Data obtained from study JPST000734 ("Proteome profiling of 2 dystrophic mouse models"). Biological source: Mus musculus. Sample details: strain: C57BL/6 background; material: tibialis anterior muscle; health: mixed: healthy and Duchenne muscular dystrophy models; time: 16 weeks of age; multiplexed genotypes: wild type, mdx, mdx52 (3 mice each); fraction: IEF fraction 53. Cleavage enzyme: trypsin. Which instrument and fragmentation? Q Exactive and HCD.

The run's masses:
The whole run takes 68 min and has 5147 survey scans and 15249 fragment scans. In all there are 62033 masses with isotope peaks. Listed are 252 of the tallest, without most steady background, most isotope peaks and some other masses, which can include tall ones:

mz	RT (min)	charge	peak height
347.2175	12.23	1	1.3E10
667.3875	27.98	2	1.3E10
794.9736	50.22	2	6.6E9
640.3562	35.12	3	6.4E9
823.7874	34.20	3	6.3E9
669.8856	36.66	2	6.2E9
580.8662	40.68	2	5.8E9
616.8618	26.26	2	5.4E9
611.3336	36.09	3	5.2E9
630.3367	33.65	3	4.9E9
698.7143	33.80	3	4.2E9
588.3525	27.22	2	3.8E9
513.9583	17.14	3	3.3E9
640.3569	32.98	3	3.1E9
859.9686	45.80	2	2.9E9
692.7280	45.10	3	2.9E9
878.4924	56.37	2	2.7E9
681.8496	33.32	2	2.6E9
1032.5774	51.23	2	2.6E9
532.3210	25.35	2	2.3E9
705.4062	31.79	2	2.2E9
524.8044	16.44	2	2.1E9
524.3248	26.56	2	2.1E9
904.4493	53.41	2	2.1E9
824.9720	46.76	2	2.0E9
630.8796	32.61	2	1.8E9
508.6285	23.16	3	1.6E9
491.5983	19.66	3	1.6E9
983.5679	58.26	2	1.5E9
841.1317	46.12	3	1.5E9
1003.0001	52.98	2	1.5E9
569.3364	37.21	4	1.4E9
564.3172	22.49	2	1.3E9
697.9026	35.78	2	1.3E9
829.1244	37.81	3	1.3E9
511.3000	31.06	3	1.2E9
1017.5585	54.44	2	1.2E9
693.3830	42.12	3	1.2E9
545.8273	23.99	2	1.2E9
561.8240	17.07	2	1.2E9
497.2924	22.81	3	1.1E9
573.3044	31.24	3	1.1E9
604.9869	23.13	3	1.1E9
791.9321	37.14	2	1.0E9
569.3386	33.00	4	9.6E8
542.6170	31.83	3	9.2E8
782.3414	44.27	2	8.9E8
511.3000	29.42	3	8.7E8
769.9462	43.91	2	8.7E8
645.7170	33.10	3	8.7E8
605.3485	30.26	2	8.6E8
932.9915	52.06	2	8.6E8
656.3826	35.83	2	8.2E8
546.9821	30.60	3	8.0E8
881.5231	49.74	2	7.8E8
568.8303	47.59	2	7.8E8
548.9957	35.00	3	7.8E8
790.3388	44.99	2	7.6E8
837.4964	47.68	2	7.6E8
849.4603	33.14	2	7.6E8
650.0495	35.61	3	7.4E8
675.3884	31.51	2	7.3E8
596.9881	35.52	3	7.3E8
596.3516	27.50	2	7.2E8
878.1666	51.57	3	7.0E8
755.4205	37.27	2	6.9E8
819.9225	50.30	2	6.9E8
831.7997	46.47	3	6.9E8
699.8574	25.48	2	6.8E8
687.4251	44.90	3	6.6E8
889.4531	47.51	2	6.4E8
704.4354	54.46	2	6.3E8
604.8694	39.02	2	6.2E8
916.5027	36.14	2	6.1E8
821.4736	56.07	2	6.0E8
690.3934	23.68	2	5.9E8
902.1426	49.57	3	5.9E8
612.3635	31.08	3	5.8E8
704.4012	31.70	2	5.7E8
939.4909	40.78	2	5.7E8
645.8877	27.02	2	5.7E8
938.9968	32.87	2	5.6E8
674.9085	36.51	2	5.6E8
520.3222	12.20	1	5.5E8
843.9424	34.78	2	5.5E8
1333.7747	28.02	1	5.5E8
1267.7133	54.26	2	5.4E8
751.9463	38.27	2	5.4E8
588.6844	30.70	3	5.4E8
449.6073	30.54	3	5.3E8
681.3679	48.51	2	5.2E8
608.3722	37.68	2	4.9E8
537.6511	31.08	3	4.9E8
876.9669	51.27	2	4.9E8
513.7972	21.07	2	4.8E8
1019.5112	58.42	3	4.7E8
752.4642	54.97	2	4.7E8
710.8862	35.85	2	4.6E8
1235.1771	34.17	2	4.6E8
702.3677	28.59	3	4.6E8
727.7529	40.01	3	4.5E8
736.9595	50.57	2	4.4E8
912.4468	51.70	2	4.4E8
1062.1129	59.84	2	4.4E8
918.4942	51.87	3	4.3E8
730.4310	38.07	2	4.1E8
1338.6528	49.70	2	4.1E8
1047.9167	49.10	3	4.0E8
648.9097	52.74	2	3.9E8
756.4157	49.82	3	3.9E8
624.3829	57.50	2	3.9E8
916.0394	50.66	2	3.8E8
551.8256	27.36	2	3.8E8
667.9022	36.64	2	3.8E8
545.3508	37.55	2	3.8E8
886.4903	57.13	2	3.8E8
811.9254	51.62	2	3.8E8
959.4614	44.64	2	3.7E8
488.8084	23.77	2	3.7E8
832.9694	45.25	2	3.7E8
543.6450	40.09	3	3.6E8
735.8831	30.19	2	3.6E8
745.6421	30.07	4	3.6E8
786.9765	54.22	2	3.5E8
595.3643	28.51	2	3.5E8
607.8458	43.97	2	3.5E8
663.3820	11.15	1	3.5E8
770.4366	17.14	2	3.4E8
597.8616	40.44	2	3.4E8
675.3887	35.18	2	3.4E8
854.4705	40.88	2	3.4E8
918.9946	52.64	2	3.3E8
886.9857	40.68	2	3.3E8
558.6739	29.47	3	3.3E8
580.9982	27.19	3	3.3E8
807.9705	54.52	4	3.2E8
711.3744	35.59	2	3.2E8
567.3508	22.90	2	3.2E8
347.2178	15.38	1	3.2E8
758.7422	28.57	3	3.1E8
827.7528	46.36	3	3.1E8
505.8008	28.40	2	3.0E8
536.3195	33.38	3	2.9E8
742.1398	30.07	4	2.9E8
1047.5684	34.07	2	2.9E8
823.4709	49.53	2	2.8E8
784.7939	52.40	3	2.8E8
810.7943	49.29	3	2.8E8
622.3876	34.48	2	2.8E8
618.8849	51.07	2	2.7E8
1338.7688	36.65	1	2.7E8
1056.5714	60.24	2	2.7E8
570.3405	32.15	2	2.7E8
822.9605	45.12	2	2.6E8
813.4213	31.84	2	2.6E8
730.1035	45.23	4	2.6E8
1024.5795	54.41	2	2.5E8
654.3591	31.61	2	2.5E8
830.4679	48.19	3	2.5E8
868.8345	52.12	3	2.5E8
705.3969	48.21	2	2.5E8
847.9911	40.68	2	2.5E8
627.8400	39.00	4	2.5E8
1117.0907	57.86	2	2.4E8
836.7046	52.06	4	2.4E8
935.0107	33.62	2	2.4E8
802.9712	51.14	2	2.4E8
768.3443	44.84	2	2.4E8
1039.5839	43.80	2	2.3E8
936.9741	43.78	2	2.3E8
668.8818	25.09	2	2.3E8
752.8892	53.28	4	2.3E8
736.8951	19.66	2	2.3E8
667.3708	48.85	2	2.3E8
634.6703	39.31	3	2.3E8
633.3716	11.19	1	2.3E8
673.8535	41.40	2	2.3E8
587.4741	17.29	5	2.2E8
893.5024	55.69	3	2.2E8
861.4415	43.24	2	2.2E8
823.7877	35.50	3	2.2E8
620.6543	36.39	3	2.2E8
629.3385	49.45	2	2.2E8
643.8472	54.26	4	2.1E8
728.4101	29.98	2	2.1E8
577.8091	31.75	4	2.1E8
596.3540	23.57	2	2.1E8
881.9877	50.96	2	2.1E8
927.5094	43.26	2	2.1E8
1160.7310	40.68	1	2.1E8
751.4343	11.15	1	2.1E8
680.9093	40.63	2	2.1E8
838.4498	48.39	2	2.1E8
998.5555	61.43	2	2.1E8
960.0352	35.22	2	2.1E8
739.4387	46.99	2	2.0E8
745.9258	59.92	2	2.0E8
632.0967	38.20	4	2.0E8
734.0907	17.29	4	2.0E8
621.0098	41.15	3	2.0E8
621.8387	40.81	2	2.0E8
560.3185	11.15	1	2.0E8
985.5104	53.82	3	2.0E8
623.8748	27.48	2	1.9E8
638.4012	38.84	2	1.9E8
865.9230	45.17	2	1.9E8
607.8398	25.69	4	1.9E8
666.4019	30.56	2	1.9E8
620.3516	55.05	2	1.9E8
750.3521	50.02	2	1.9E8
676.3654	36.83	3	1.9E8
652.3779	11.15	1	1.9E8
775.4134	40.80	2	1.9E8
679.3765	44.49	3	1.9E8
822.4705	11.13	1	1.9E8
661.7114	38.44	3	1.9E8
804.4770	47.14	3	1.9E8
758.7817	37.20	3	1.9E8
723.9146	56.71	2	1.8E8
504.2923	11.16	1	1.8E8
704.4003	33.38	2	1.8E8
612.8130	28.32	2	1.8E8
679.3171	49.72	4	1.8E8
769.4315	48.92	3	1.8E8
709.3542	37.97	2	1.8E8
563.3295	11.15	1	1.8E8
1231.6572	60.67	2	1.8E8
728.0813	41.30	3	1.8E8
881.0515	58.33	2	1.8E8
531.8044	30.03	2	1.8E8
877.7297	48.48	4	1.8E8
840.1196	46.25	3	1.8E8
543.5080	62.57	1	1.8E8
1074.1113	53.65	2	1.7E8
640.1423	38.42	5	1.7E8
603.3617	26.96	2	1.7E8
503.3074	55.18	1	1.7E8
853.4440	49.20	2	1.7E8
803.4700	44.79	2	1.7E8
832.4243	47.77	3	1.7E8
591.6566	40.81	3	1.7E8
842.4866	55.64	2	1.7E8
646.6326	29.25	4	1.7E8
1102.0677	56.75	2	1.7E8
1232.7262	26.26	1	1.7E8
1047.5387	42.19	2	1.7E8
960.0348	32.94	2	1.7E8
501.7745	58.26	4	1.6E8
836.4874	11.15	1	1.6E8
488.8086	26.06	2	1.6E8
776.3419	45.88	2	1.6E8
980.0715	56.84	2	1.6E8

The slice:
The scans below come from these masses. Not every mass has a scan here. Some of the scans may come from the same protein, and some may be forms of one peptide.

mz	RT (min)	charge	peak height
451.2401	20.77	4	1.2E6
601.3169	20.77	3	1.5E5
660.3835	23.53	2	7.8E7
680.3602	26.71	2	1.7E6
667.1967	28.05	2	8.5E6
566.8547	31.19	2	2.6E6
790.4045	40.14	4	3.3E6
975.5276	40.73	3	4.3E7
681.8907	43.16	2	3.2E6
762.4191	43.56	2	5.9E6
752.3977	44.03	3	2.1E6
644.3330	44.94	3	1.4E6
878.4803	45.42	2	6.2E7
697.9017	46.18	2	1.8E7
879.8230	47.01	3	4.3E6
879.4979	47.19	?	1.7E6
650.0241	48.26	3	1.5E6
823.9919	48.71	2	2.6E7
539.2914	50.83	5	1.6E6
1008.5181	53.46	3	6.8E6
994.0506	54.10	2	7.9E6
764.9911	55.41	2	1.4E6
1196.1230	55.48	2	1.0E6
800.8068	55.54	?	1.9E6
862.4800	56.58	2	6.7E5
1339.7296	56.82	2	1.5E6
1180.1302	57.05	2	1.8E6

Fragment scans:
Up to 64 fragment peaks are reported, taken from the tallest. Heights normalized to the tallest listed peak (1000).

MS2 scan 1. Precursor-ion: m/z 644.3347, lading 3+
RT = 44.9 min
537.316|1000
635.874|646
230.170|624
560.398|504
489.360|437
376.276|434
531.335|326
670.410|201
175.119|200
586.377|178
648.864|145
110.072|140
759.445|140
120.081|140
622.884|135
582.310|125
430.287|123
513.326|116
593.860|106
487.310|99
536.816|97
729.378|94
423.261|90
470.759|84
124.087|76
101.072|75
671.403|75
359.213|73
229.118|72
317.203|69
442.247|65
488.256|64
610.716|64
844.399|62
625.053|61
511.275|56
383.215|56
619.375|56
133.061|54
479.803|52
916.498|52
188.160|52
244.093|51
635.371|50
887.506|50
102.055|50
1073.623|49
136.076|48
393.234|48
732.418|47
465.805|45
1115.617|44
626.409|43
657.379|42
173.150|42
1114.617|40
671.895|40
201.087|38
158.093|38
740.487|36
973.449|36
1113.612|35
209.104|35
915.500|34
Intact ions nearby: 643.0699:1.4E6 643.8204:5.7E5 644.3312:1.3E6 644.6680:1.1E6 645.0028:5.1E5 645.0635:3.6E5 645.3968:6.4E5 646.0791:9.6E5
Match: (tmt)-SLTLDQAEDFAQAHR
Confidence in the match: firm
Source protein: Limbin (Evc2, Q8K1G2)
Explained peaks: [(101.072, "imm Q"), (102.055, "imm E"), (110.072, "imm H"), (120.081, "imm F"), (158.093, "y1-NH3"), (175.119, "y1"), (230.170, "tag ion"), (317.203, "b1"), (383.215, "y3"), (430.287, "b2"), (511.275, "y4"), (513.326, "b3-H2O"), (531.335, "b3"), (582.310, "y5"), (626.409, "b4-H2O"), (729.378, "y6"), (759.445, "b5"), (844.399, "y7"), (887.506, "b6"), (973.449, "y8")]

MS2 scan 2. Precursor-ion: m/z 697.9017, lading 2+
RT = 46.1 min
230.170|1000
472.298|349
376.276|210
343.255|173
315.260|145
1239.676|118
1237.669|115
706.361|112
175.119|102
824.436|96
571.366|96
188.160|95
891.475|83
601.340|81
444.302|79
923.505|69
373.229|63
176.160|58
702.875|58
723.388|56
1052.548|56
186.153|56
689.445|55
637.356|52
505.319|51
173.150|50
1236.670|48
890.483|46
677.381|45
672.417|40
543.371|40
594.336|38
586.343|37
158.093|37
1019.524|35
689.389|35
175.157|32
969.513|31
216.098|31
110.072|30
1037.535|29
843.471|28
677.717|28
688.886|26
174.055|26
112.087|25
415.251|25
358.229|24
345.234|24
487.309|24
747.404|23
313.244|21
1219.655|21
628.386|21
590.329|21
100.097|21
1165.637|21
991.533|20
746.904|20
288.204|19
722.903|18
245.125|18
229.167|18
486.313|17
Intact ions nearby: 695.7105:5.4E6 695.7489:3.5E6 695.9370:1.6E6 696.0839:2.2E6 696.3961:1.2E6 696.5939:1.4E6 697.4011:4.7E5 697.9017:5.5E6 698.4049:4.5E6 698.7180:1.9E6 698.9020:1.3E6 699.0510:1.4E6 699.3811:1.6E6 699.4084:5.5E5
Match: (tmt)-LEVTW(diox)EK(tmt)
Confidence in the match: good
Source protein: Probable leucine--tRNA ligase, mitochondrial (Lars2, Q8VDC0)
Explained peaks: [(230.170, "tag ion"), (315.260, "a1"), (343.255, "b1"), (376.276, "y1"), (444.302, "a2"), (472.298, "b2"), (487.309, "y2-H2O"), (505.319, "y2"), (543.371, "a3"), (571.366, "b3"), (672.417, "b4"), (689.389, "precursor-NH3++"), (706.361, "y3-NH3"), (723.388, "y3"), (824.436, "y4"), (890.483, "b5"), (923.505, "y5"), (991.533, "a6"), (1019.524, "b6"), (1052.548, "y6")]

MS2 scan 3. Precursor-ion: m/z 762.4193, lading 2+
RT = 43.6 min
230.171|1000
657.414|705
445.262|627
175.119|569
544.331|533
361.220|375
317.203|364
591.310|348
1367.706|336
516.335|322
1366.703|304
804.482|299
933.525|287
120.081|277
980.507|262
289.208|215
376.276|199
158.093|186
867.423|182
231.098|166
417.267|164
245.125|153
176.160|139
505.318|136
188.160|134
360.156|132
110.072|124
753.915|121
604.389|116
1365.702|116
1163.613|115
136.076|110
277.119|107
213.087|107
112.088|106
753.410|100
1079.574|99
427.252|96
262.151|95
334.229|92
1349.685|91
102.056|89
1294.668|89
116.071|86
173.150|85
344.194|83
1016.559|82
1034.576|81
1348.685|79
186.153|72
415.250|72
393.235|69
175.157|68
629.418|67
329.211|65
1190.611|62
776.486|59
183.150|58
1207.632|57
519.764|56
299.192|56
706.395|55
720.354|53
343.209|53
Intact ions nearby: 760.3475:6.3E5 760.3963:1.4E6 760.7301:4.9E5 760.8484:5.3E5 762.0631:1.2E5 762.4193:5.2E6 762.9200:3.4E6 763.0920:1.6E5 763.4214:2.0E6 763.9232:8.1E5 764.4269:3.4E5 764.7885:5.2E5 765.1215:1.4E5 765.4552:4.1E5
Match: (tmt)-SQVLFETEVSR
Confidence in the match: firm
Source protein: Heat shock 70 kDa protein 13 (Hspa13, Q8BM72)
Explained peaks: [(102.056, "imm E"), (112.088, "imm R-NH3"), (120.081, "imm F"), (158.093, "y1-NH3"), (175.119, "y1"), (213.087, "ET-H2O internal"), (230.171, "tag ion"), (231.098, "ET internal"), (245.125, "y2-NH3"), (262.151, "y2"), (277.119, "FE internal"), (289.208, "a1"), (317.203, "b1"), (343.209, "y3-H2O"), (344.194, "y3-NH3"), (361.220, "y3"), (417.267, "a2"), (427.252, "b2-H2O"), (445.262, "b2"), (516.335, "a3"), (544.331, "b3"), (591.310, "y5"), (629.418, "a4"), (657.414, "b4"), (720.354, "y6"), (753.410, "precursor-H2O++"), (753.915, "precursor-H2O++ isotope"), (776.486, "a5"), (804.482, "b5"), (867.423, "y7"), (933.525, "b6"), (980.507, "y8"), (1016.559, "b7-H2O"), (1034.576, "b7"), (1079.574, "y9"), (1163.613, "b8"), (1190.611, "y10-NH3"), (1207.632, "y10")]

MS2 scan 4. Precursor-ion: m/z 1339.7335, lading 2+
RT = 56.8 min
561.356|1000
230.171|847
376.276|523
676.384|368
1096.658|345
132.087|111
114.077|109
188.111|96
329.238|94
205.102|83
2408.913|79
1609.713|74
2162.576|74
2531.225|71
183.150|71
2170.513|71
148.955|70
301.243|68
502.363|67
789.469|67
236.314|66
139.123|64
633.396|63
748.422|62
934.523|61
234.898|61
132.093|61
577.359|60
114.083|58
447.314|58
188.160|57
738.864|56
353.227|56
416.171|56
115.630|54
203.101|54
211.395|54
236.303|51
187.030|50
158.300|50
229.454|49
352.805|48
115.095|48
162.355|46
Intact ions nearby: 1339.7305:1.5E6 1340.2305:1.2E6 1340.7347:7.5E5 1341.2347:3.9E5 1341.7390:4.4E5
Match: unidentified

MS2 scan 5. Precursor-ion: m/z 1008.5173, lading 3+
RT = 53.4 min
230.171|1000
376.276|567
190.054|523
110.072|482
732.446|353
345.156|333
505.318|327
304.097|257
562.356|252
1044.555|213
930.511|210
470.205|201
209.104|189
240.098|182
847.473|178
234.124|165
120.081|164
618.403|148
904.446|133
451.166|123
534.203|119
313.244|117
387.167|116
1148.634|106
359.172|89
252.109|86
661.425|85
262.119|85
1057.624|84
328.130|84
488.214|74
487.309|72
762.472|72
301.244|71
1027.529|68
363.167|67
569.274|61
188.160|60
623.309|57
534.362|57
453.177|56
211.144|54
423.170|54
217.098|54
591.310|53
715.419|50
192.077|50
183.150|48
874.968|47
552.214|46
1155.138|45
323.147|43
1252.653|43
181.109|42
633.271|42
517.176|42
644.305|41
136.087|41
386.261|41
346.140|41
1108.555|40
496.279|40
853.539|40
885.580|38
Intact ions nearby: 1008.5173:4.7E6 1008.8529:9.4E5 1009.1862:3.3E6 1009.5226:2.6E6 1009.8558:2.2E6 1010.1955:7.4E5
Match: (ac)-M(ox)NFTVGFK(tmt)PLLGDAHNM(ox)DNLEK(tmt)
Confidence in the match: firm
Source protein: Tripartite motif-containing protein 54 (Trim54, Q9ERP3)
Explained peaks: [(110.072, "imm H"), (120.081, "imm F"), (181.109, "AH-CO internal"), (183.150, "PL-CO internal"), (190.054, "b1"), (209.104, "AH internal"), (211.144, "PL internal"), (230.171, "tag ion"), (234.124, "NF-CO internal"), (240.098, "b2-CH4SO"), (252.109, "HN internal"), (262.119, "NF internal"), (304.097, "b2"), (323.147, "AHN internal"), (345.156, "NFT-H2O internal"), (363.167, "NFT internal"), (376.276, "y1"), (387.167, "b3-CH4SO"), (423.170, "a3"), (451.166, "b3"), (487.309, "y2-H2O"), (488.214, "b4-CH4SO"), (496.279, "PLLGD internal"), (505.318, "y2"), (534.203, "b4-H2O"), (552.214, "b4"), (562.356, "GFK(tmt) internal"), (591.310, "y8-CH4SO++"), (618.403, "y3"), (623.309, "y8++"), (633.271, "b5-H2O"), (644.305, "b6-CH4SO"), (661.425, "VGFK(tmt) internal"), (715.419, "y4-NH3"), (732.446, "y4"), (847.473, "y5"), (930.511, "y6-CH4SO"), (1044.555, "y7-CH4SO"), (1108.555, "y7"), (1148.634, "b8-CH4SO"), (1252.653, "y9-CH4SO")]

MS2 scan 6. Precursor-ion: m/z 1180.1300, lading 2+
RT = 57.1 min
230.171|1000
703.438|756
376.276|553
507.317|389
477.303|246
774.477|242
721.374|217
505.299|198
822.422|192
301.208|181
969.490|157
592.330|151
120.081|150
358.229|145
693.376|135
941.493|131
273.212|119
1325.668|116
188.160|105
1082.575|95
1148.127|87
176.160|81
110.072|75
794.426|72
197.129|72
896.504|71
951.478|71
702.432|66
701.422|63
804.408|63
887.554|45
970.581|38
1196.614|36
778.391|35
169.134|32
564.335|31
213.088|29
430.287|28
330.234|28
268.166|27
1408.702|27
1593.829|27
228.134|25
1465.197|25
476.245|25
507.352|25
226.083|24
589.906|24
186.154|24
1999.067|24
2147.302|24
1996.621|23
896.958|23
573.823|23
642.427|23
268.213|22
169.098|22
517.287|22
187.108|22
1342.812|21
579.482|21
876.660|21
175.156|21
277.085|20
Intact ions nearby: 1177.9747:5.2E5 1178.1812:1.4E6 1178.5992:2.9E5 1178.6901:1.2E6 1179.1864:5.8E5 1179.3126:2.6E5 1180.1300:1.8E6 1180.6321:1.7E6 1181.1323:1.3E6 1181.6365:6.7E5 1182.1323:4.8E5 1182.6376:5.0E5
Match: (tmt)-AGFSETFLNEM(ox)IAPVMK(tmt)
Confidence in the match: firm
Source protein: Prenylcysteine oxidase 1 (Pcyox1, Q9CQF9)
Explained peaks: [(120.081, "imm F"), (169.098, "AP internal"), (169.134, "PV-CO internal"), (197.129, "PV internal"), (228.134, "LN internal"), (230.171, "tag ion"), (268.166, "APV internal"), (273.212, "a1"), (277.085, "EM(ox) internal"), (301.208, "b1"), (330.234, "a2"), (358.229, "b2"), (376.276, "y1"), (477.303, "a3"), (505.299, "b3"), (507.317, "y2"), (564.335, "a4"), (592.330, "b4"), (693.376, "a5"), (703.438, "y4"), (721.374, "b5"), (774.477, "y5"), (794.426, "a6"), (804.408, "b6-H2O"), (822.422, "b6"), (887.554, "y6"), (941.493, "a7"), (951.478, "b7-H2O"), (969.490, "b7"), (1082.575, "b8"), (1148.127, "precursor-CH4SO++"), (1196.614, "b9"), (1325.668, "b10"), (1408.702, "b11-CH4SO")]

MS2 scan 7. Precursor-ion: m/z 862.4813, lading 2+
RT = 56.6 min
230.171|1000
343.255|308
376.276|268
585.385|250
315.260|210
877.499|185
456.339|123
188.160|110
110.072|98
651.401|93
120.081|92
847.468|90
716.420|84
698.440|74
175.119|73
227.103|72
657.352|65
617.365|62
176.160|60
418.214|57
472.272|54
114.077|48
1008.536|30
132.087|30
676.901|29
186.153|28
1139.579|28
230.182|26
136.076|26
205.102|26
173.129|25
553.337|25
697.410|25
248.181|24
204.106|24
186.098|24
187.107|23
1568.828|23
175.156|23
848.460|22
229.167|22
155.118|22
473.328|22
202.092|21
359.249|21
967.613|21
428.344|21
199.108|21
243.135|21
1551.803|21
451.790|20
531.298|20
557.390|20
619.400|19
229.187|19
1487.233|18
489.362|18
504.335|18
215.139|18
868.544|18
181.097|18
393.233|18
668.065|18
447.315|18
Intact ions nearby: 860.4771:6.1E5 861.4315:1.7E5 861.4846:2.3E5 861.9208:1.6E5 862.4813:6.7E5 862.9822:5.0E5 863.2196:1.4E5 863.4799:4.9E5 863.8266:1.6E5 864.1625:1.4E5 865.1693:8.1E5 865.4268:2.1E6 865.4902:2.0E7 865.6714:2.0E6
Match: (tmt)-IIEMMPEFQK(tmt)
Confidence in the match: firm
Source protein: Cytosolic 5'-nucleotidase 3A (Nt5c3a, Q9D020)
Explained peaks: [(120.081, "imm F"), (199.108, "PE-CO internal"), (215.139, "IE-CO internal"), (227.103, "PE internal"), (230.171, "tag ion"), (243.135, "IE internal"), (315.260, "a1"), (343.255, "b1"), (359.249, "y1-NH3"), (376.276, "y1"), (428.344, "a2"), (456.339, "b2"), (504.335, "y2"), (557.390, "a3"), (585.385, "b3"), (651.401, "y3"), (716.420, "b4"), (847.468, "b5"), (877.499, "y5"), (1008.536, "y6"), (1139.579, "y7")]

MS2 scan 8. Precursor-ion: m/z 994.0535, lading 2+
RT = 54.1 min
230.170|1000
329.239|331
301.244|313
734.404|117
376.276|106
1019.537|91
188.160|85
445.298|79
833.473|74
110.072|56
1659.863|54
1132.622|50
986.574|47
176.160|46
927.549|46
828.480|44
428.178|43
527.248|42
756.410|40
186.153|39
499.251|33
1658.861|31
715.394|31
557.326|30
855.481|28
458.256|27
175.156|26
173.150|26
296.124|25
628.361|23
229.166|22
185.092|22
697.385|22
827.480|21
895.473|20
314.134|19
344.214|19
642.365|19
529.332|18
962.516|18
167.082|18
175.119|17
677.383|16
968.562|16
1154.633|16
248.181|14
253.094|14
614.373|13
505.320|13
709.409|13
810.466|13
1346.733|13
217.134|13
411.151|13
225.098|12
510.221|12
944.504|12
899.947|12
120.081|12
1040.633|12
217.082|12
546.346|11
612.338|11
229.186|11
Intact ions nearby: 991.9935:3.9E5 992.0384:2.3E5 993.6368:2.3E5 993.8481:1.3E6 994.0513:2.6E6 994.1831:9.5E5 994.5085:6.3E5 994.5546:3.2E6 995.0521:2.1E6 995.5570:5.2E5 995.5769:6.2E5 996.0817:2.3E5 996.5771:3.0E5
Match: (tmt)-VPSENVLGEVGD(-h2o)GFK(tmt)
Confidence in the match: good
Source protein: Very long-chain specific acyl-CoA dehydrogenase, mitochondrial (Acadvl, P50544)
Explained peaks: [(120.081, "imm F"), (230.170, "tag ion"), (296.124, "PSE-H2O internal"), (301.244, "a1"), (314.134, "PSE internal"), (329.239, "b1"), (376.276, "y1"), (428.178, "PSEN internal"), (527.248, "PSENV internal"), (614.373, "a4"), (642.365, "b4"), (677.383, "y4"), (734.404, "y5"), (756.410, "b5"), (827.480, "a6"), (833.473, "y6"), (855.481, "b6"), (944.504, "y7-H2O"), (962.516, "y7"), (968.562, "b7"), (1019.537, "y8"), (1132.622, "y9"), (1154.633, "b9"), (1658.861, "y14"), (1659.863, "y14 isotope")]

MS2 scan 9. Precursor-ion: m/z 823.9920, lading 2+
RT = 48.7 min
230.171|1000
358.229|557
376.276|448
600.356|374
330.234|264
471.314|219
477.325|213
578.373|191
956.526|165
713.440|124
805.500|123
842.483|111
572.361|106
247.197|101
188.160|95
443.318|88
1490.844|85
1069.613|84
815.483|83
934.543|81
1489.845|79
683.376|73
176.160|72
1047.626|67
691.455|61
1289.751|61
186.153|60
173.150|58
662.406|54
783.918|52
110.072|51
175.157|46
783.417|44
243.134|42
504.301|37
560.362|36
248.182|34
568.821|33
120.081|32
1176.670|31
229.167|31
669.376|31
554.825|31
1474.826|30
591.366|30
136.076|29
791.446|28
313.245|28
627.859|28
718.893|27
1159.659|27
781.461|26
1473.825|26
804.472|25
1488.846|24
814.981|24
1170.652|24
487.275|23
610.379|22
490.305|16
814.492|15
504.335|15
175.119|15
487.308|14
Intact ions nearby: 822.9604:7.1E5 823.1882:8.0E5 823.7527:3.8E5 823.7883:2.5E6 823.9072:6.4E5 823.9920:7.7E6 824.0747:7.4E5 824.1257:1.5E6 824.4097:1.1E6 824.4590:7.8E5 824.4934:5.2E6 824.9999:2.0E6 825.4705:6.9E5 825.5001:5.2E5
Match: (tmt)-QLELENLTTK(tmt)
Confidence in the match: firm
Source protein: Tyrosine-protein phosphatase non-receptor type 1 (Ptpn1, P35821)
Explained peaks: [(230.171, "tag ion"), (243.134, "LE internal"), (330.234, "a1"), (358.229, "b1"), (376.276, "y1"), (443.318, "a2"), (471.314, "b2"), (477.325, "y2"), (560.362, "y3-H2O"), (572.361, "a3"), (578.373, "y3"), (600.356, "b3"), (691.455, "y4"), (713.440, "b4"), (805.500, "y5"), (814.492, "a5"), (814.981, "precursor-H2O++"), (815.483, "precursor-NH3++"), (842.483, "b5"), (934.543, "y6"), (956.526, "b6"), (1047.626, "y7"), (1069.613, "b7"), (1170.652, "b8"), (1176.670, "y8"), (1289.751, "y9")]

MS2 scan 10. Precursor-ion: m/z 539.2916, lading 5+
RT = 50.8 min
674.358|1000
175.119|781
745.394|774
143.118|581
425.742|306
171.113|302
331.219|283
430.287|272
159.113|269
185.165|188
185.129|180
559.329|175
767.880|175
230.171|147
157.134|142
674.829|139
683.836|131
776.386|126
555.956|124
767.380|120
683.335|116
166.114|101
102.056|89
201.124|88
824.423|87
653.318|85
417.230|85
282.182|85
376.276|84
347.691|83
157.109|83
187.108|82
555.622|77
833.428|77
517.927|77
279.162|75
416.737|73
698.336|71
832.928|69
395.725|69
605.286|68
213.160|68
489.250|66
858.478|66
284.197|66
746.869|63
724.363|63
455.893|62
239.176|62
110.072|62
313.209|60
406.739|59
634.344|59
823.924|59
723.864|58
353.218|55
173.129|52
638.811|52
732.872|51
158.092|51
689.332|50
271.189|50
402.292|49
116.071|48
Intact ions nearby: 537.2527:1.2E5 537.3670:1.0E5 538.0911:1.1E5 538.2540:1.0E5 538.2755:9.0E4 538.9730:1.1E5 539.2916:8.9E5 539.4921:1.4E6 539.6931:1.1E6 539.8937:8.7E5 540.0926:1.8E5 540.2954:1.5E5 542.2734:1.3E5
Match: (tmt)-TVEDAIAVLSVAEEADRHPERR
Confidence in the match: firm
Source protein: Coiled-coil domain-containing protein 124 (Ccdc124, Q9D8X2)
Explained peaks: [(102.056, "imm E"), (110.072, "imm H"), (143.118, "AV-CO internal"), (157.109, "y1-H2O"), (157.134, "AI-CO internal"), (158.092, "y1-NH3"), (159.113, "SV-CO internal"), (166.114, "y2++"), (171.113, "AV internal"), (173.129, "LS-CO internal"), (175.119, "y1"), (185.129, "AI internal"), (185.165, "VL-CO internal"), (187.108, "SV internal"), (201.124, "LS internal"), (213.160, "VL internal"), (230.171, "tag ion"), (279.162, "y4++"), (284.197, "IAV internal"), (313.209, "y2-H2O"), (331.219, "b1"), (347.691, "y5++"), (402.292, "a2"), (416.737, "y6-H2O++"), (417.230, "y6-NH3++"), (425.742, "y6++"), (430.287, "b2"), (455.893, "y11+++"), (517.927, "y13+++"), (555.622, "y14+++"), (555.956, "y14+++ isotope"), (559.329, "b3"), (638.811, "y10-H2O++"), (674.358, "b4"), (674.829, "y11-NH3++"), (683.335, "y11++"), (683.836, "y11++ isotope"), (723.864, "y12-H2O++"), (724.363, "y12-NH3++"), (732.872, "y12++"), (745.394, "b5"), (767.380, "y13-H2O++"), (767.880, "y13-NH3++"), (776.386, "y13++"), (823.924, "y14-H2O++"), (824.423, "y14-NH3++"), (832.928, "y14++"), (833.428, "y14++ isotope"), (858.478, "b6")]

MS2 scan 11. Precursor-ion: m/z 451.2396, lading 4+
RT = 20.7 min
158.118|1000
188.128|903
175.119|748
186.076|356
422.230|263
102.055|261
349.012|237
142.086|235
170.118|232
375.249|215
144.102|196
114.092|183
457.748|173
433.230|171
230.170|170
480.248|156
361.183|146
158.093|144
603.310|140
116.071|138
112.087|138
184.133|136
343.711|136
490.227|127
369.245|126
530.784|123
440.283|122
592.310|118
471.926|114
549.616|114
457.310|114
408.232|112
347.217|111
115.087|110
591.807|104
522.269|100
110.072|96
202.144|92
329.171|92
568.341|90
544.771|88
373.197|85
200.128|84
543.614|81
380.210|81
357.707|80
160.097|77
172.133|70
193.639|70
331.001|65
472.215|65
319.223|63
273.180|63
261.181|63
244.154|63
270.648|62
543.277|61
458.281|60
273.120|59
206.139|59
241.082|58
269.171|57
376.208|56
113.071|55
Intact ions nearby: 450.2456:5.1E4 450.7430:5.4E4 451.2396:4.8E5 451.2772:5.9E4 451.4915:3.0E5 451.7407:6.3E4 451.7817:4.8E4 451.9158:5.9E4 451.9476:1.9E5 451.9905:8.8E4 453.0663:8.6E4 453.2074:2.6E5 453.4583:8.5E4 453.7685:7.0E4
Match: (tmt)-RAQEEAERLEADR
Confidence in the match: firm
Source protein: Ezrin (Ezr, P26040)
Explained peaks: [(102.055, "imm E"), (112.087, "imm R-NH3"), (158.093, "y1-NH3"), (175.119, "y1"), (193.639, "b1++"), (230.170, "tag ion"), (273.120, "y2-NH3"), (357.707, "b4++"), (361.183, "y3"), (380.210, "y6++"), (422.230, "b5++"), (440.283, "b2-NH3"), (457.310, "b2"), (457.748, "b6++"), (472.215, "y4-H2O"), (480.248, "y8++"), (490.227, "y4"), (522.269, "b7++"), (543.277, "b12+++"), (543.614, "b12+++ isotope"), (544.771, "y9++"), (568.341, "b3-NH3"), (591.807, "b8-NH3++"), (592.310, "b8-NH3++ isotope"), (603.310, "y5")]

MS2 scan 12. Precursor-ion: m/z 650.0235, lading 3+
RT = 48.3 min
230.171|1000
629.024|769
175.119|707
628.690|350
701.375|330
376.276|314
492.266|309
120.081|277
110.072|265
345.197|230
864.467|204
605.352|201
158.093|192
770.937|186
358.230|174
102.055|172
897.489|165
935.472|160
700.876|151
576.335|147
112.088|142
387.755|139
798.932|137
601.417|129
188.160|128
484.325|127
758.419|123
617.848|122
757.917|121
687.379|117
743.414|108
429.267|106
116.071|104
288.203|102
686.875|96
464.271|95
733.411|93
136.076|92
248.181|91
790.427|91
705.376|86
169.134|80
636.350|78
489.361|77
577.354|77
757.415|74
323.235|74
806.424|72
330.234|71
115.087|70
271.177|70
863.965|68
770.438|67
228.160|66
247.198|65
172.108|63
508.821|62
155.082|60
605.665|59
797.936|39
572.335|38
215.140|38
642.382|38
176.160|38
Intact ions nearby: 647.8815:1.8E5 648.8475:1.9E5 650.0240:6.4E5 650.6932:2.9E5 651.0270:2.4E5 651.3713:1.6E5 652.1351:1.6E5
Match: (tmt)-DFIQGPVREELM(ox)LR
Confidence in the match: firm
Source protein: tRNA (guanine(37)-N(1))-methyltransferase (Trmt5, Q9D0C4)
Explained peaks: [(102.055, "imm E"), (112.088, "imm R-NH3"), (120.081, "imm F"), (158.093, "y1-NH3"), (175.119, "y1"), (230.171, "tag ion"), (271.177, "y2-NH3"), (288.203, "y2"), (345.197, "b1"), (464.271, "a2"), (484.325, "y4-CH4SO"), (492.266, "b2"), (577.354, "a3"), (605.352, "b3"), (628.690, "precursor-CH4SO+++"), (629.024, "precursor-CH4SO+++ isotope"), (636.350, "b9++"), (700.876, "b10++"), (733.411, "b4"), (757.415, "b11++"), (757.917, "b11++ isotope"), (758.419, "b11++ 2nd isotope"), (790.427, "b5")]

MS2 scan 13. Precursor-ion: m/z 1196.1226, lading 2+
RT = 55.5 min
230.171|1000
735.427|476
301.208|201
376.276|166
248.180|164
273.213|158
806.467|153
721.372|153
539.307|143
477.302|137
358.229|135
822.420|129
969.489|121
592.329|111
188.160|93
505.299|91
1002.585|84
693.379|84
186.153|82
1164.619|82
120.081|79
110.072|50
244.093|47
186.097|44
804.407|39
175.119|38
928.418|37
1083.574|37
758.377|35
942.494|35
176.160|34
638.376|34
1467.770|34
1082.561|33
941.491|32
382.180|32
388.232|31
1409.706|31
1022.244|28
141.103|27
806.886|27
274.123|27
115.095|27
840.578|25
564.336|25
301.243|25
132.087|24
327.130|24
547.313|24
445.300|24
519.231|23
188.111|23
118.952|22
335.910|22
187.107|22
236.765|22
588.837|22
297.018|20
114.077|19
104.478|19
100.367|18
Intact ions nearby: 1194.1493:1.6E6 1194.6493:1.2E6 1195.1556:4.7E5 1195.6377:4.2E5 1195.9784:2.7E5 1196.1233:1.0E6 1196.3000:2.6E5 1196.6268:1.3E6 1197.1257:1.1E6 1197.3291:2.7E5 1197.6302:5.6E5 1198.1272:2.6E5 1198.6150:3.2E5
Against scan 6, this peptide measures about 31.99 Da heavier. Shared peaks include scan 6's b1, b2, b3, b4, b5, b6, b7 and y1. Shifted by that mass: scan 6's y2 to 539.307, y4 to 735.427, y5 to 806.467.
Match: (tmt)-AGFSETFLNEM(ox)IAPVM(diox)K(tmt)
Confidence in the match: good
Source protein: Prenylcysteine oxidase 1 (Pcyox1, Q9CQF9)
Explained peaks: [(120.081, "imm F"), (230.171, "tag ion"), (244.093, "NE internal"), (273.213, "a1"), (301.208, "b1"), (358.229, "b2"), (376.276, "y1"), (477.302, "a3"), (505.299, "b3"), (539.307, "y2"), (564.336, "a4"), (592.329, "b4"), (638.376, "y3"), (693.379, "a5"), (721.372, "b5"), (735.427, "y4"), (804.407, "b6-H2O"), (806.467, "y5"), (822.420, "b6"), (941.491, "a7"), (942.494, "a7 isotope"), (969.489, "b7"), (1002.585, "y7-CH4SO")]

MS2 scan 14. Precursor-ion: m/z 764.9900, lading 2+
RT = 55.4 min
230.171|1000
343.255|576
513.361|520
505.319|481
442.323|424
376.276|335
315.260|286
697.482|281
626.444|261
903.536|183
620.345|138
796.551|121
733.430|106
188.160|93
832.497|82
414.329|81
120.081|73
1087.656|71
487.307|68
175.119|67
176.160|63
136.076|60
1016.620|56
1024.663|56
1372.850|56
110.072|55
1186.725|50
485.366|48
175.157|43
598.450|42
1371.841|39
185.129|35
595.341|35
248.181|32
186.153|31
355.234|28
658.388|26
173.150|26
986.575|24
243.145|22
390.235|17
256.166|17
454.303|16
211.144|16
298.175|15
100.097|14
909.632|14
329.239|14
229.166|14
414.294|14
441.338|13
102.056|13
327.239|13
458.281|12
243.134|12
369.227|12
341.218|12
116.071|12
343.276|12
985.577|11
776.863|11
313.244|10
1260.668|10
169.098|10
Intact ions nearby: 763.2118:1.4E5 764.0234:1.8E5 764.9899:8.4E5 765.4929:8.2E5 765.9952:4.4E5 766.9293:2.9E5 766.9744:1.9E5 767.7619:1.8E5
Match: (tmt)-LVAIAVIDEK(tmt)
Confidence in the match: firm
Source protein: Protein disulfide-isomerase TMX3 (Tmx3, Q8BXZ1)
Explained peaks: [(102.056, "imm E"), (185.129, "AI internal"), (230.171, "tag ion"), (256.166, "AIA internal"), (315.260, "a1"), (343.255, "b1"), (355.234, "VAIA internal"), (376.276, "y1"), (414.329, "a2"), (442.323, "b2"), (485.366, "a3"), (487.307, "y2-H2O"), (505.319, "y2"), (513.361, "b3"), (598.450, "a4"), (620.345, "y3"), (626.444, "b4"), (697.482, "b5"), (733.430, "y4"), (796.551, "b6"), (832.497, "y5"), (903.536, "y6"), (909.632, "b7"), (1016.620, "y7"), (1024.663, "b8"), (1087.656, "y8"), (1186.725, "y9")]

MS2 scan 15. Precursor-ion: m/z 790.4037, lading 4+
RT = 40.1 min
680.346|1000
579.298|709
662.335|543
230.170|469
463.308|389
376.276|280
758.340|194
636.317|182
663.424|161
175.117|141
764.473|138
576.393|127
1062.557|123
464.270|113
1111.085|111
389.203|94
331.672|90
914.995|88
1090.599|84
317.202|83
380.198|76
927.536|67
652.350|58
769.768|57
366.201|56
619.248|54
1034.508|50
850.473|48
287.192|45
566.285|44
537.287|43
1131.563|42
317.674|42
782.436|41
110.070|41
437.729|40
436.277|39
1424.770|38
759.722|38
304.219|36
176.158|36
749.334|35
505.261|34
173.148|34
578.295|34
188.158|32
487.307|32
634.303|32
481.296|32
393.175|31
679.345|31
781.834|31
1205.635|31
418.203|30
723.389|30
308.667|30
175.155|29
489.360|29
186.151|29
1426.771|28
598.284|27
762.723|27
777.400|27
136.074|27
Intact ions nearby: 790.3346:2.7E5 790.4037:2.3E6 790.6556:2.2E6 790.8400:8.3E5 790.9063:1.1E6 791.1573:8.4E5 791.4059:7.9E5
Match: (tmt)-SFDTPPPPM(ox)DEK(tmt)HN(deam)YYTSISK(tmt)
Confidence in the match: fair
Next best: (tmt)-SFDTPPP(ox)PMDEK(tmt)HN(deam)YYTSISK(tmt) - speculative; (tmt)-SFDTPPPP(ox)MDEK(tmt)HN(deam)YYTSISK(tmt) - speculative
Source protein: Phosphoglycerate mutase 2 (Pgam2, O70250)
Explained peaks (best match): [(110.070, "imm H"), (136.074, "imm Y"), (230.170, "tag ion"), (317.202, "b1"), (376.276, "y1"), (389.203, "TSIS internal"), (436.277, "a2"), (463.308, "y2"), (464.270, "b2"), (487.307, "EK(tmt) internal"), (537.287, "y7-NH3++"), (576.393, "y3"), (579.298, "b3"), (652.350, "a4"), (662.335, "b4-H2O"), (663.424, "y4"), (680.346, "b4"), (764.473, "y5"), (777.400, "b5"), (850.473, "y10++"), (914.995, "y11++"), (927.536, "y6"), (1090.599, "y7"), (1205.635, "y8")]

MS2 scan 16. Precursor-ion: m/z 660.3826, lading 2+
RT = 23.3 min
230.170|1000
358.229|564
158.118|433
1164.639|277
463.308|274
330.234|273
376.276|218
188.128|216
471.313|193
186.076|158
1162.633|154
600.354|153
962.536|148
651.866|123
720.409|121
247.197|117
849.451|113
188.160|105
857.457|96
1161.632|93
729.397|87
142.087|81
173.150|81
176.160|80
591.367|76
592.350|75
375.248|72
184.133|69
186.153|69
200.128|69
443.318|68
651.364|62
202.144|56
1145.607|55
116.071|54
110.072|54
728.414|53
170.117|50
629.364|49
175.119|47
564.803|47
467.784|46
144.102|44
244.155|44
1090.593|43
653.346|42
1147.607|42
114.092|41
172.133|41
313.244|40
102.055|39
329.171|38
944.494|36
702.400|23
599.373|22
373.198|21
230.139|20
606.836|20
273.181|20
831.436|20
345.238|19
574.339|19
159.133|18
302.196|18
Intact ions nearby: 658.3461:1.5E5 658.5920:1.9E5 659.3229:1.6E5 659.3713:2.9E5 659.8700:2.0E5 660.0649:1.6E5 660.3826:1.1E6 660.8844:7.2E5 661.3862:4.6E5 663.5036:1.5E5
Match: (tmt)-QLEQSEK(tmt)
Confidence in the match: tentative
Next best: (tmt)-QIEAGQ(deam)SK(tmt) - speculative
Explained peaks (best match): [(102.055, "imm E"), (230.170, "tag ion"), (330.234, "a1"), (358.229, "b1"), (376.276, "y1"), (443.318, "a2"), (471.313, "b2"), (574.339, "y3-H2O"), (592.350, "y3"), (600.354, "b3"), (651.866, "precursor-NH3++"), (702.400, "y4-H2O"), (720.409, "y4"), (728.414, "b4"), (831.436, "y5-H2O"), (849.451, "y5"), (944.494, "b6"), (962.536, "y6")]

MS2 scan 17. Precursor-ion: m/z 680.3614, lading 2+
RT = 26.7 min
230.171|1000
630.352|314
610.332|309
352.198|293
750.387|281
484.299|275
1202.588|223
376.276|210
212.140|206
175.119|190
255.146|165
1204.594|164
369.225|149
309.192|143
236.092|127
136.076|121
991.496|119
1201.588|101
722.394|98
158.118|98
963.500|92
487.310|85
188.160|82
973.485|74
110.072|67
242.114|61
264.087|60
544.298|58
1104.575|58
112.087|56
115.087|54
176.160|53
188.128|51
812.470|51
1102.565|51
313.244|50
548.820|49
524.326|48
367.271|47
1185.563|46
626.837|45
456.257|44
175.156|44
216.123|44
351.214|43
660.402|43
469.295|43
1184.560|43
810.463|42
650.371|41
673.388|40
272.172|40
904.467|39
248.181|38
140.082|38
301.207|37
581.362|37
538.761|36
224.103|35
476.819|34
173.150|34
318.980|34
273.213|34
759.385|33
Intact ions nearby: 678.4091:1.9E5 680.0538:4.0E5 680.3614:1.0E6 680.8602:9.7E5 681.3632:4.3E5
Match: (tmt)-YEK(succ)PGSPPR
Confidence in the match: good
Source protein: Fibronectin (Fn1, P11276)
Explained peaks: [(112.087, "imm R-NH3"), (136.076, "imm Y"), (175.119, "y1"), (224.103, "PGS-H2O internal"), (230.171, "tag ion"), (242.114, "PGS internal"), (255.146, "y2-NH3"), (272.172, "y2"), (351.214, "y3-H2O"), (352.198, "y3-NH3"), (369.225, "y3"), (456.257, "y4"), (610.332, "y6"), (722.394, "a3"), (750.387, "b3"), (904.467, "b5"), (963.500, "a6"), (973.485, "b6-H2O"), (991.496, "b6")]

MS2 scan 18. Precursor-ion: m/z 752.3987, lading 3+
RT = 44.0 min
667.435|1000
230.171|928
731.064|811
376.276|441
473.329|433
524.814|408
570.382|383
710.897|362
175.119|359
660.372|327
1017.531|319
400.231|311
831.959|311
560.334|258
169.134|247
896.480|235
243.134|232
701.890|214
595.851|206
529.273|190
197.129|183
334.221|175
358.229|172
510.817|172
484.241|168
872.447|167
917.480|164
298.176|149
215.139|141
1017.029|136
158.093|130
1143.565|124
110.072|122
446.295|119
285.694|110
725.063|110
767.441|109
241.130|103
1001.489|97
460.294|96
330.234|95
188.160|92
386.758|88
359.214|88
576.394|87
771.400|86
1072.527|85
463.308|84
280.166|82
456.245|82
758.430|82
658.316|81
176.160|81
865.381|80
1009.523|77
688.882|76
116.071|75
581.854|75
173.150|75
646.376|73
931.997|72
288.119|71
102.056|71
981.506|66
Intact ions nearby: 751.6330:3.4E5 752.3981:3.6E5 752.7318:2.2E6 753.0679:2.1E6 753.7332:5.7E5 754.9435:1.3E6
Match: (tmt)-QGK(tmt)FEAAETLEEAAM(ox)R
Confidence in the match: firm
Source protein: a variant or close relative of Kinesin light chain 2 (Klc2, O88448)
Explained peaks: [(102.056, "imm E"), (158.093, "y1-NH3"), (175.119, "y1"), (230.171, "tag ion"), (330.234, "a1"), (358.229, "b1"), (386.758, "b3++"), (400.231, "y4-CH4SO"), (460.294, "b4++"), (524.814, "b5++"), (529.273, "y5-CH4SO"), (560.334, "b6++"), (595.851, "b7++"), (658.316, "y6-CH4SO"), (660.372, "b8++"), (701.890, "b9-H2O++"), (710.897, "b9++"), (731.064, "precursor-CH4SO+++"), (758.430, "b10-H2O++"), (767.441, "b10++"), (771.400, "y7-CH4SO"), (831.959, "b11++"), (872.447, "y8-CH4SO"), (896.480, "b12++"), (931.997, "b13++"), (1001.489, "y9-CH4SO"), (1072.527, "y10-CH4SO"), (1143.565, "y11-CH4SO")]

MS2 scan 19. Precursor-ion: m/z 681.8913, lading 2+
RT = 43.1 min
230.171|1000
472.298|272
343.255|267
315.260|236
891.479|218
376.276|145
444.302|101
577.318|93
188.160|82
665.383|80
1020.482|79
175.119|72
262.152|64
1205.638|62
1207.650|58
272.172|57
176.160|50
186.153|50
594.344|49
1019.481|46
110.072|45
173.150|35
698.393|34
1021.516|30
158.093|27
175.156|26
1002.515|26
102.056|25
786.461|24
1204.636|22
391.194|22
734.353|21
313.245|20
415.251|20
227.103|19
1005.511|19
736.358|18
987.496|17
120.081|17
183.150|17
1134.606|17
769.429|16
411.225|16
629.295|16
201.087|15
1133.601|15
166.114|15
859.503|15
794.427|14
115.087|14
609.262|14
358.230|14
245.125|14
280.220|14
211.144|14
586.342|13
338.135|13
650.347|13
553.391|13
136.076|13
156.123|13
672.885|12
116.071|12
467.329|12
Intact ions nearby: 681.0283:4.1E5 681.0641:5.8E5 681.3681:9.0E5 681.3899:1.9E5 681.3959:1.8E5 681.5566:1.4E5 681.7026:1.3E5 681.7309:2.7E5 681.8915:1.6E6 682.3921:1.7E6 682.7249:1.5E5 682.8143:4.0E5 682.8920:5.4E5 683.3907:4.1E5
Match: (tmt)-LEPEAW(diox)K(tmt)
Confidence in the match: good
Source protein: Phosphatidylinositol transfer protein alpha isoform (Pitpna, P53810)
Explained peaks: [(102.056, "imm E"), (201.087, "EA internal"), (227.103, "EP internal"), (230.171, "tag ion"), (315.260, "a1"), (343.255, "b1"), (376.276, "y1"), (444.302, "a2"), (472.298, "b2"), (577.318, "y2-NH3"), (594.344, "y2"), (665.383, "y3"), (672.885, "precursor-H2O++"), (698.393, "b4"), (769.429, "b5"), (794.427, "y4"), (891.479, "y5"), (987.496, "b6"), (1002.515, "y6-H2O")]

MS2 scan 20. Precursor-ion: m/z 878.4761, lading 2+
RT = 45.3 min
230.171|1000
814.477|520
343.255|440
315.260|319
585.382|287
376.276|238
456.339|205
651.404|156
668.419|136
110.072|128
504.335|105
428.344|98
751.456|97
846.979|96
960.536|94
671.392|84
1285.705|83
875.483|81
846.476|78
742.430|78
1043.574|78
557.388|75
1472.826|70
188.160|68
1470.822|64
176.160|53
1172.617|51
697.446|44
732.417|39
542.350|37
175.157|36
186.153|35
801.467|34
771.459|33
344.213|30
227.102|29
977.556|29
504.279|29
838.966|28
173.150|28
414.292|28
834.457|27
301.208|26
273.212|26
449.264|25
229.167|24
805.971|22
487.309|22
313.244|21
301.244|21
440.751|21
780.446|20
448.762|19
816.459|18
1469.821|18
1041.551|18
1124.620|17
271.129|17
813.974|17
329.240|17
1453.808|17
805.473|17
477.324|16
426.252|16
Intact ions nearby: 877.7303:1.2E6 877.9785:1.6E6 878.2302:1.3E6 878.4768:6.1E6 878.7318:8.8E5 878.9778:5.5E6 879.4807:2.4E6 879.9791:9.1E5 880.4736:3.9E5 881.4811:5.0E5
Against scan 7, this peptide measures about 31.99 Da heavier. The peaks in common include scan 7's b1, b2, b3, y1, y2 and y3.
Match: (tmt)-IIEM(ox)M(ox)PEFQK(tmt)
Confidence in the match: firm
Source protein: Cytosolic 5'-nucleotidase 3A (Nt5c3a, Q9D020)
Explained peaks: [(230.171, "tag ion"), (315.260, "a1"), (343.255, "b1"), (376.276, "y1"), (428.344, "a2"), (456.339, "b2"), (487.309, "y2-NH3"), (504.335, "y2"), (557.388, "a3"), (585.382, "b3"), (651.404, "y3"), (668.419, "b4-CH4SO"), (732.417, "b4"), (780.446, "y4"), (846.476, "precursor-CH4SO++"), (846.979, "precursor-CH4SO++ isotope"), (960.536, "y6-CH4SO"), (1041.551, "b7-CH4SO")]

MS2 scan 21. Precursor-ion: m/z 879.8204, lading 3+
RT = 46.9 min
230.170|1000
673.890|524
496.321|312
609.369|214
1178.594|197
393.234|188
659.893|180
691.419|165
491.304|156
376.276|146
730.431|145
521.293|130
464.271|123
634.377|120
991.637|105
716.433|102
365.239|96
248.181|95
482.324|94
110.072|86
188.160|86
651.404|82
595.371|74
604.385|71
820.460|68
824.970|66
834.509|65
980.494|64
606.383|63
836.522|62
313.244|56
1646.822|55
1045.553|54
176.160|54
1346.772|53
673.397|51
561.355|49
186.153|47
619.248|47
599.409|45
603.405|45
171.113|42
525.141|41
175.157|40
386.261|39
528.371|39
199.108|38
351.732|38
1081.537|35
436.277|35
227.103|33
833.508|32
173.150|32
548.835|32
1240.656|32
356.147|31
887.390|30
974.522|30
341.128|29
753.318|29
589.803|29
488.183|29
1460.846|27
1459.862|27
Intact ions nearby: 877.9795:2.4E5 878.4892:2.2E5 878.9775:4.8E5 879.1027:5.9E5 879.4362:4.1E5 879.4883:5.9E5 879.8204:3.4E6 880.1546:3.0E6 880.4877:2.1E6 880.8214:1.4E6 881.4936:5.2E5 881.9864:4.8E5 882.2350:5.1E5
Match: (tmt)-YAGLK(tmt)PEELPTC(cam)ESLK(tmt)D
Confidence in the match: firm
Source protein: Phosphoglycerate mutase 2 (Pgam2, O70250)
Explained peaks: [(171.113, "GL internal"), (199.108, "PT internal"), (227.103, "PE internal"), (230.170, "tag ion"), (356.147, "PEE internal"), (365.239, "a1"), (393.234, "b1"), (436.277, "a2"), (464.271, "b2"), (488.183, "PTC(cam)E internal"), (491.304, "y2"), (496.321, "b5++"), (521.293, "b3"), (528.371, "GLK(tmt) internal"), (589.803, "y8++"), (599.409, "AGLK(tmt) internal"), (604.385, "y3"), (606.383, "a4"), (609.369, "b7++"), (634.377, "b4"), (673.890, "b8++"), (691.419, "y4"), (730.431, "b9++"), (820.460, "y5"), (980.494, "y6"), (991.637, "b5"), (1081.537, "y7"), (1178.594, "y8"), (1346.772, "b8"), (1459.862, "b9"), (1646.822, "y12")]

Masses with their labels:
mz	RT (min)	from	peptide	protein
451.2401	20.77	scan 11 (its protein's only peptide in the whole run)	(tmt)-RAQEEAERLEADR	Ezr (rests on one peptide)
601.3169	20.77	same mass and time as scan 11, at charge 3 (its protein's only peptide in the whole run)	(tmt)-RAQEEAERLEADR	Ezr (rests on one peptide)
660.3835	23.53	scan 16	(tmt)-QLEQSEK(tmt) (uncertain)	-
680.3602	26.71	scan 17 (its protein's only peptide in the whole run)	(tmt)-YEK(succ)PGSPPR	Fn1 (rests on one peptide)
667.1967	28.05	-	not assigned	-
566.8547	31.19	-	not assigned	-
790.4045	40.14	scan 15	(tmt)-SFDTPPPPM(ox)DEK(tmt)HN(deam)YYTSISK(tmt) (site uncertain)	Pgam2
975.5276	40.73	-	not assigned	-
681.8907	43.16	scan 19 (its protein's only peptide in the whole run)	(tmt)-LEPEAW(diox)K(tmt)	Pitpna (rests on one peptide)
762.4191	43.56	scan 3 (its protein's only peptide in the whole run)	(tmt)-SQVLFETEVSR	Hspa13 (rests on one peptide)
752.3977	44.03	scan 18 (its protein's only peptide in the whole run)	(tmt)-QGK(tmt)FEAAETLEEAAM(ox)R	a variant or close relative of Klc2 (rests on one peptide)
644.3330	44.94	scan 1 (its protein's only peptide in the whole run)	(tmt)-SLTLDQAEDFAQAHR	Evc2 (rests on one peptide)
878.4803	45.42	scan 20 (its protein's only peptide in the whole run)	(tmt)-IIEM(ox)M(ox)PEFQK(tmt)	Nt5c3a (rests on one peptide)
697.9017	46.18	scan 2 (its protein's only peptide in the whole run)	(tmt)-LEVTW(diox)EK(tmt)	Lars2 (rests on one peptide)
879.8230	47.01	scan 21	(tmt)-YAGLK(tmt)PEELPTC(cam)ESLK(tmt)D	Pgam2
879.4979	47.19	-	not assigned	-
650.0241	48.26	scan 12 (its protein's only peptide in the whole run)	(tmt)-DFIQGPVREELM(ox)LR	Trmt5 (rests on one peptide)
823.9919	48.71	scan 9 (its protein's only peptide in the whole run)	(tmt)-QLELENLTTK(tmt)	Ptpn1 (rests on one peptide)
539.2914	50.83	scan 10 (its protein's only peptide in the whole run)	(tmt)-TVEDAIAVLSVAEEADRHPERR	Ccdc124 (rests on one peptide)
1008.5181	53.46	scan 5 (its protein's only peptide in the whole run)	(ac)-M(ox)NFTVGFK(tmt)PLLGDAHNM(ox)DNLEK(tmt)	Trim54 (rests on one peptide)
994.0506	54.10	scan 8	(tmt)-VPSENVLGEVGD(-h2o)GFK(tmt)	Acadvl
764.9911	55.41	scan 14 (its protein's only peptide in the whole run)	(tmt)-LVAIAVIDEK(tmt)	Tmx3 (rests on one peptide)
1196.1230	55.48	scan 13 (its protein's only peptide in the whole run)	(tmt)-AGFSETFLNEM(ox)IAPVM(diox)K(tmt)	Pcyox1 (rests on one peptide)
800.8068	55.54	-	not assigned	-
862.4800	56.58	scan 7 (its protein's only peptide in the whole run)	(tmt)-IIEMMPEFQK(tmt)	Nt5c3a (rests on one peptide)
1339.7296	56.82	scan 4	not assigned	-
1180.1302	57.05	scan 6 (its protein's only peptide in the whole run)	(tmt)-AGFSETFLNEM(ox)IAPVMK(tmt)	Pcyox1 (rests on one peptide)

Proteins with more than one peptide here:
- Scans 15 and 21: 2 peptides of Phosphoglycerate mutase 2 (Pgam2, O70250). These scans cover residues 118-138 and 142-158 of its 253 residues.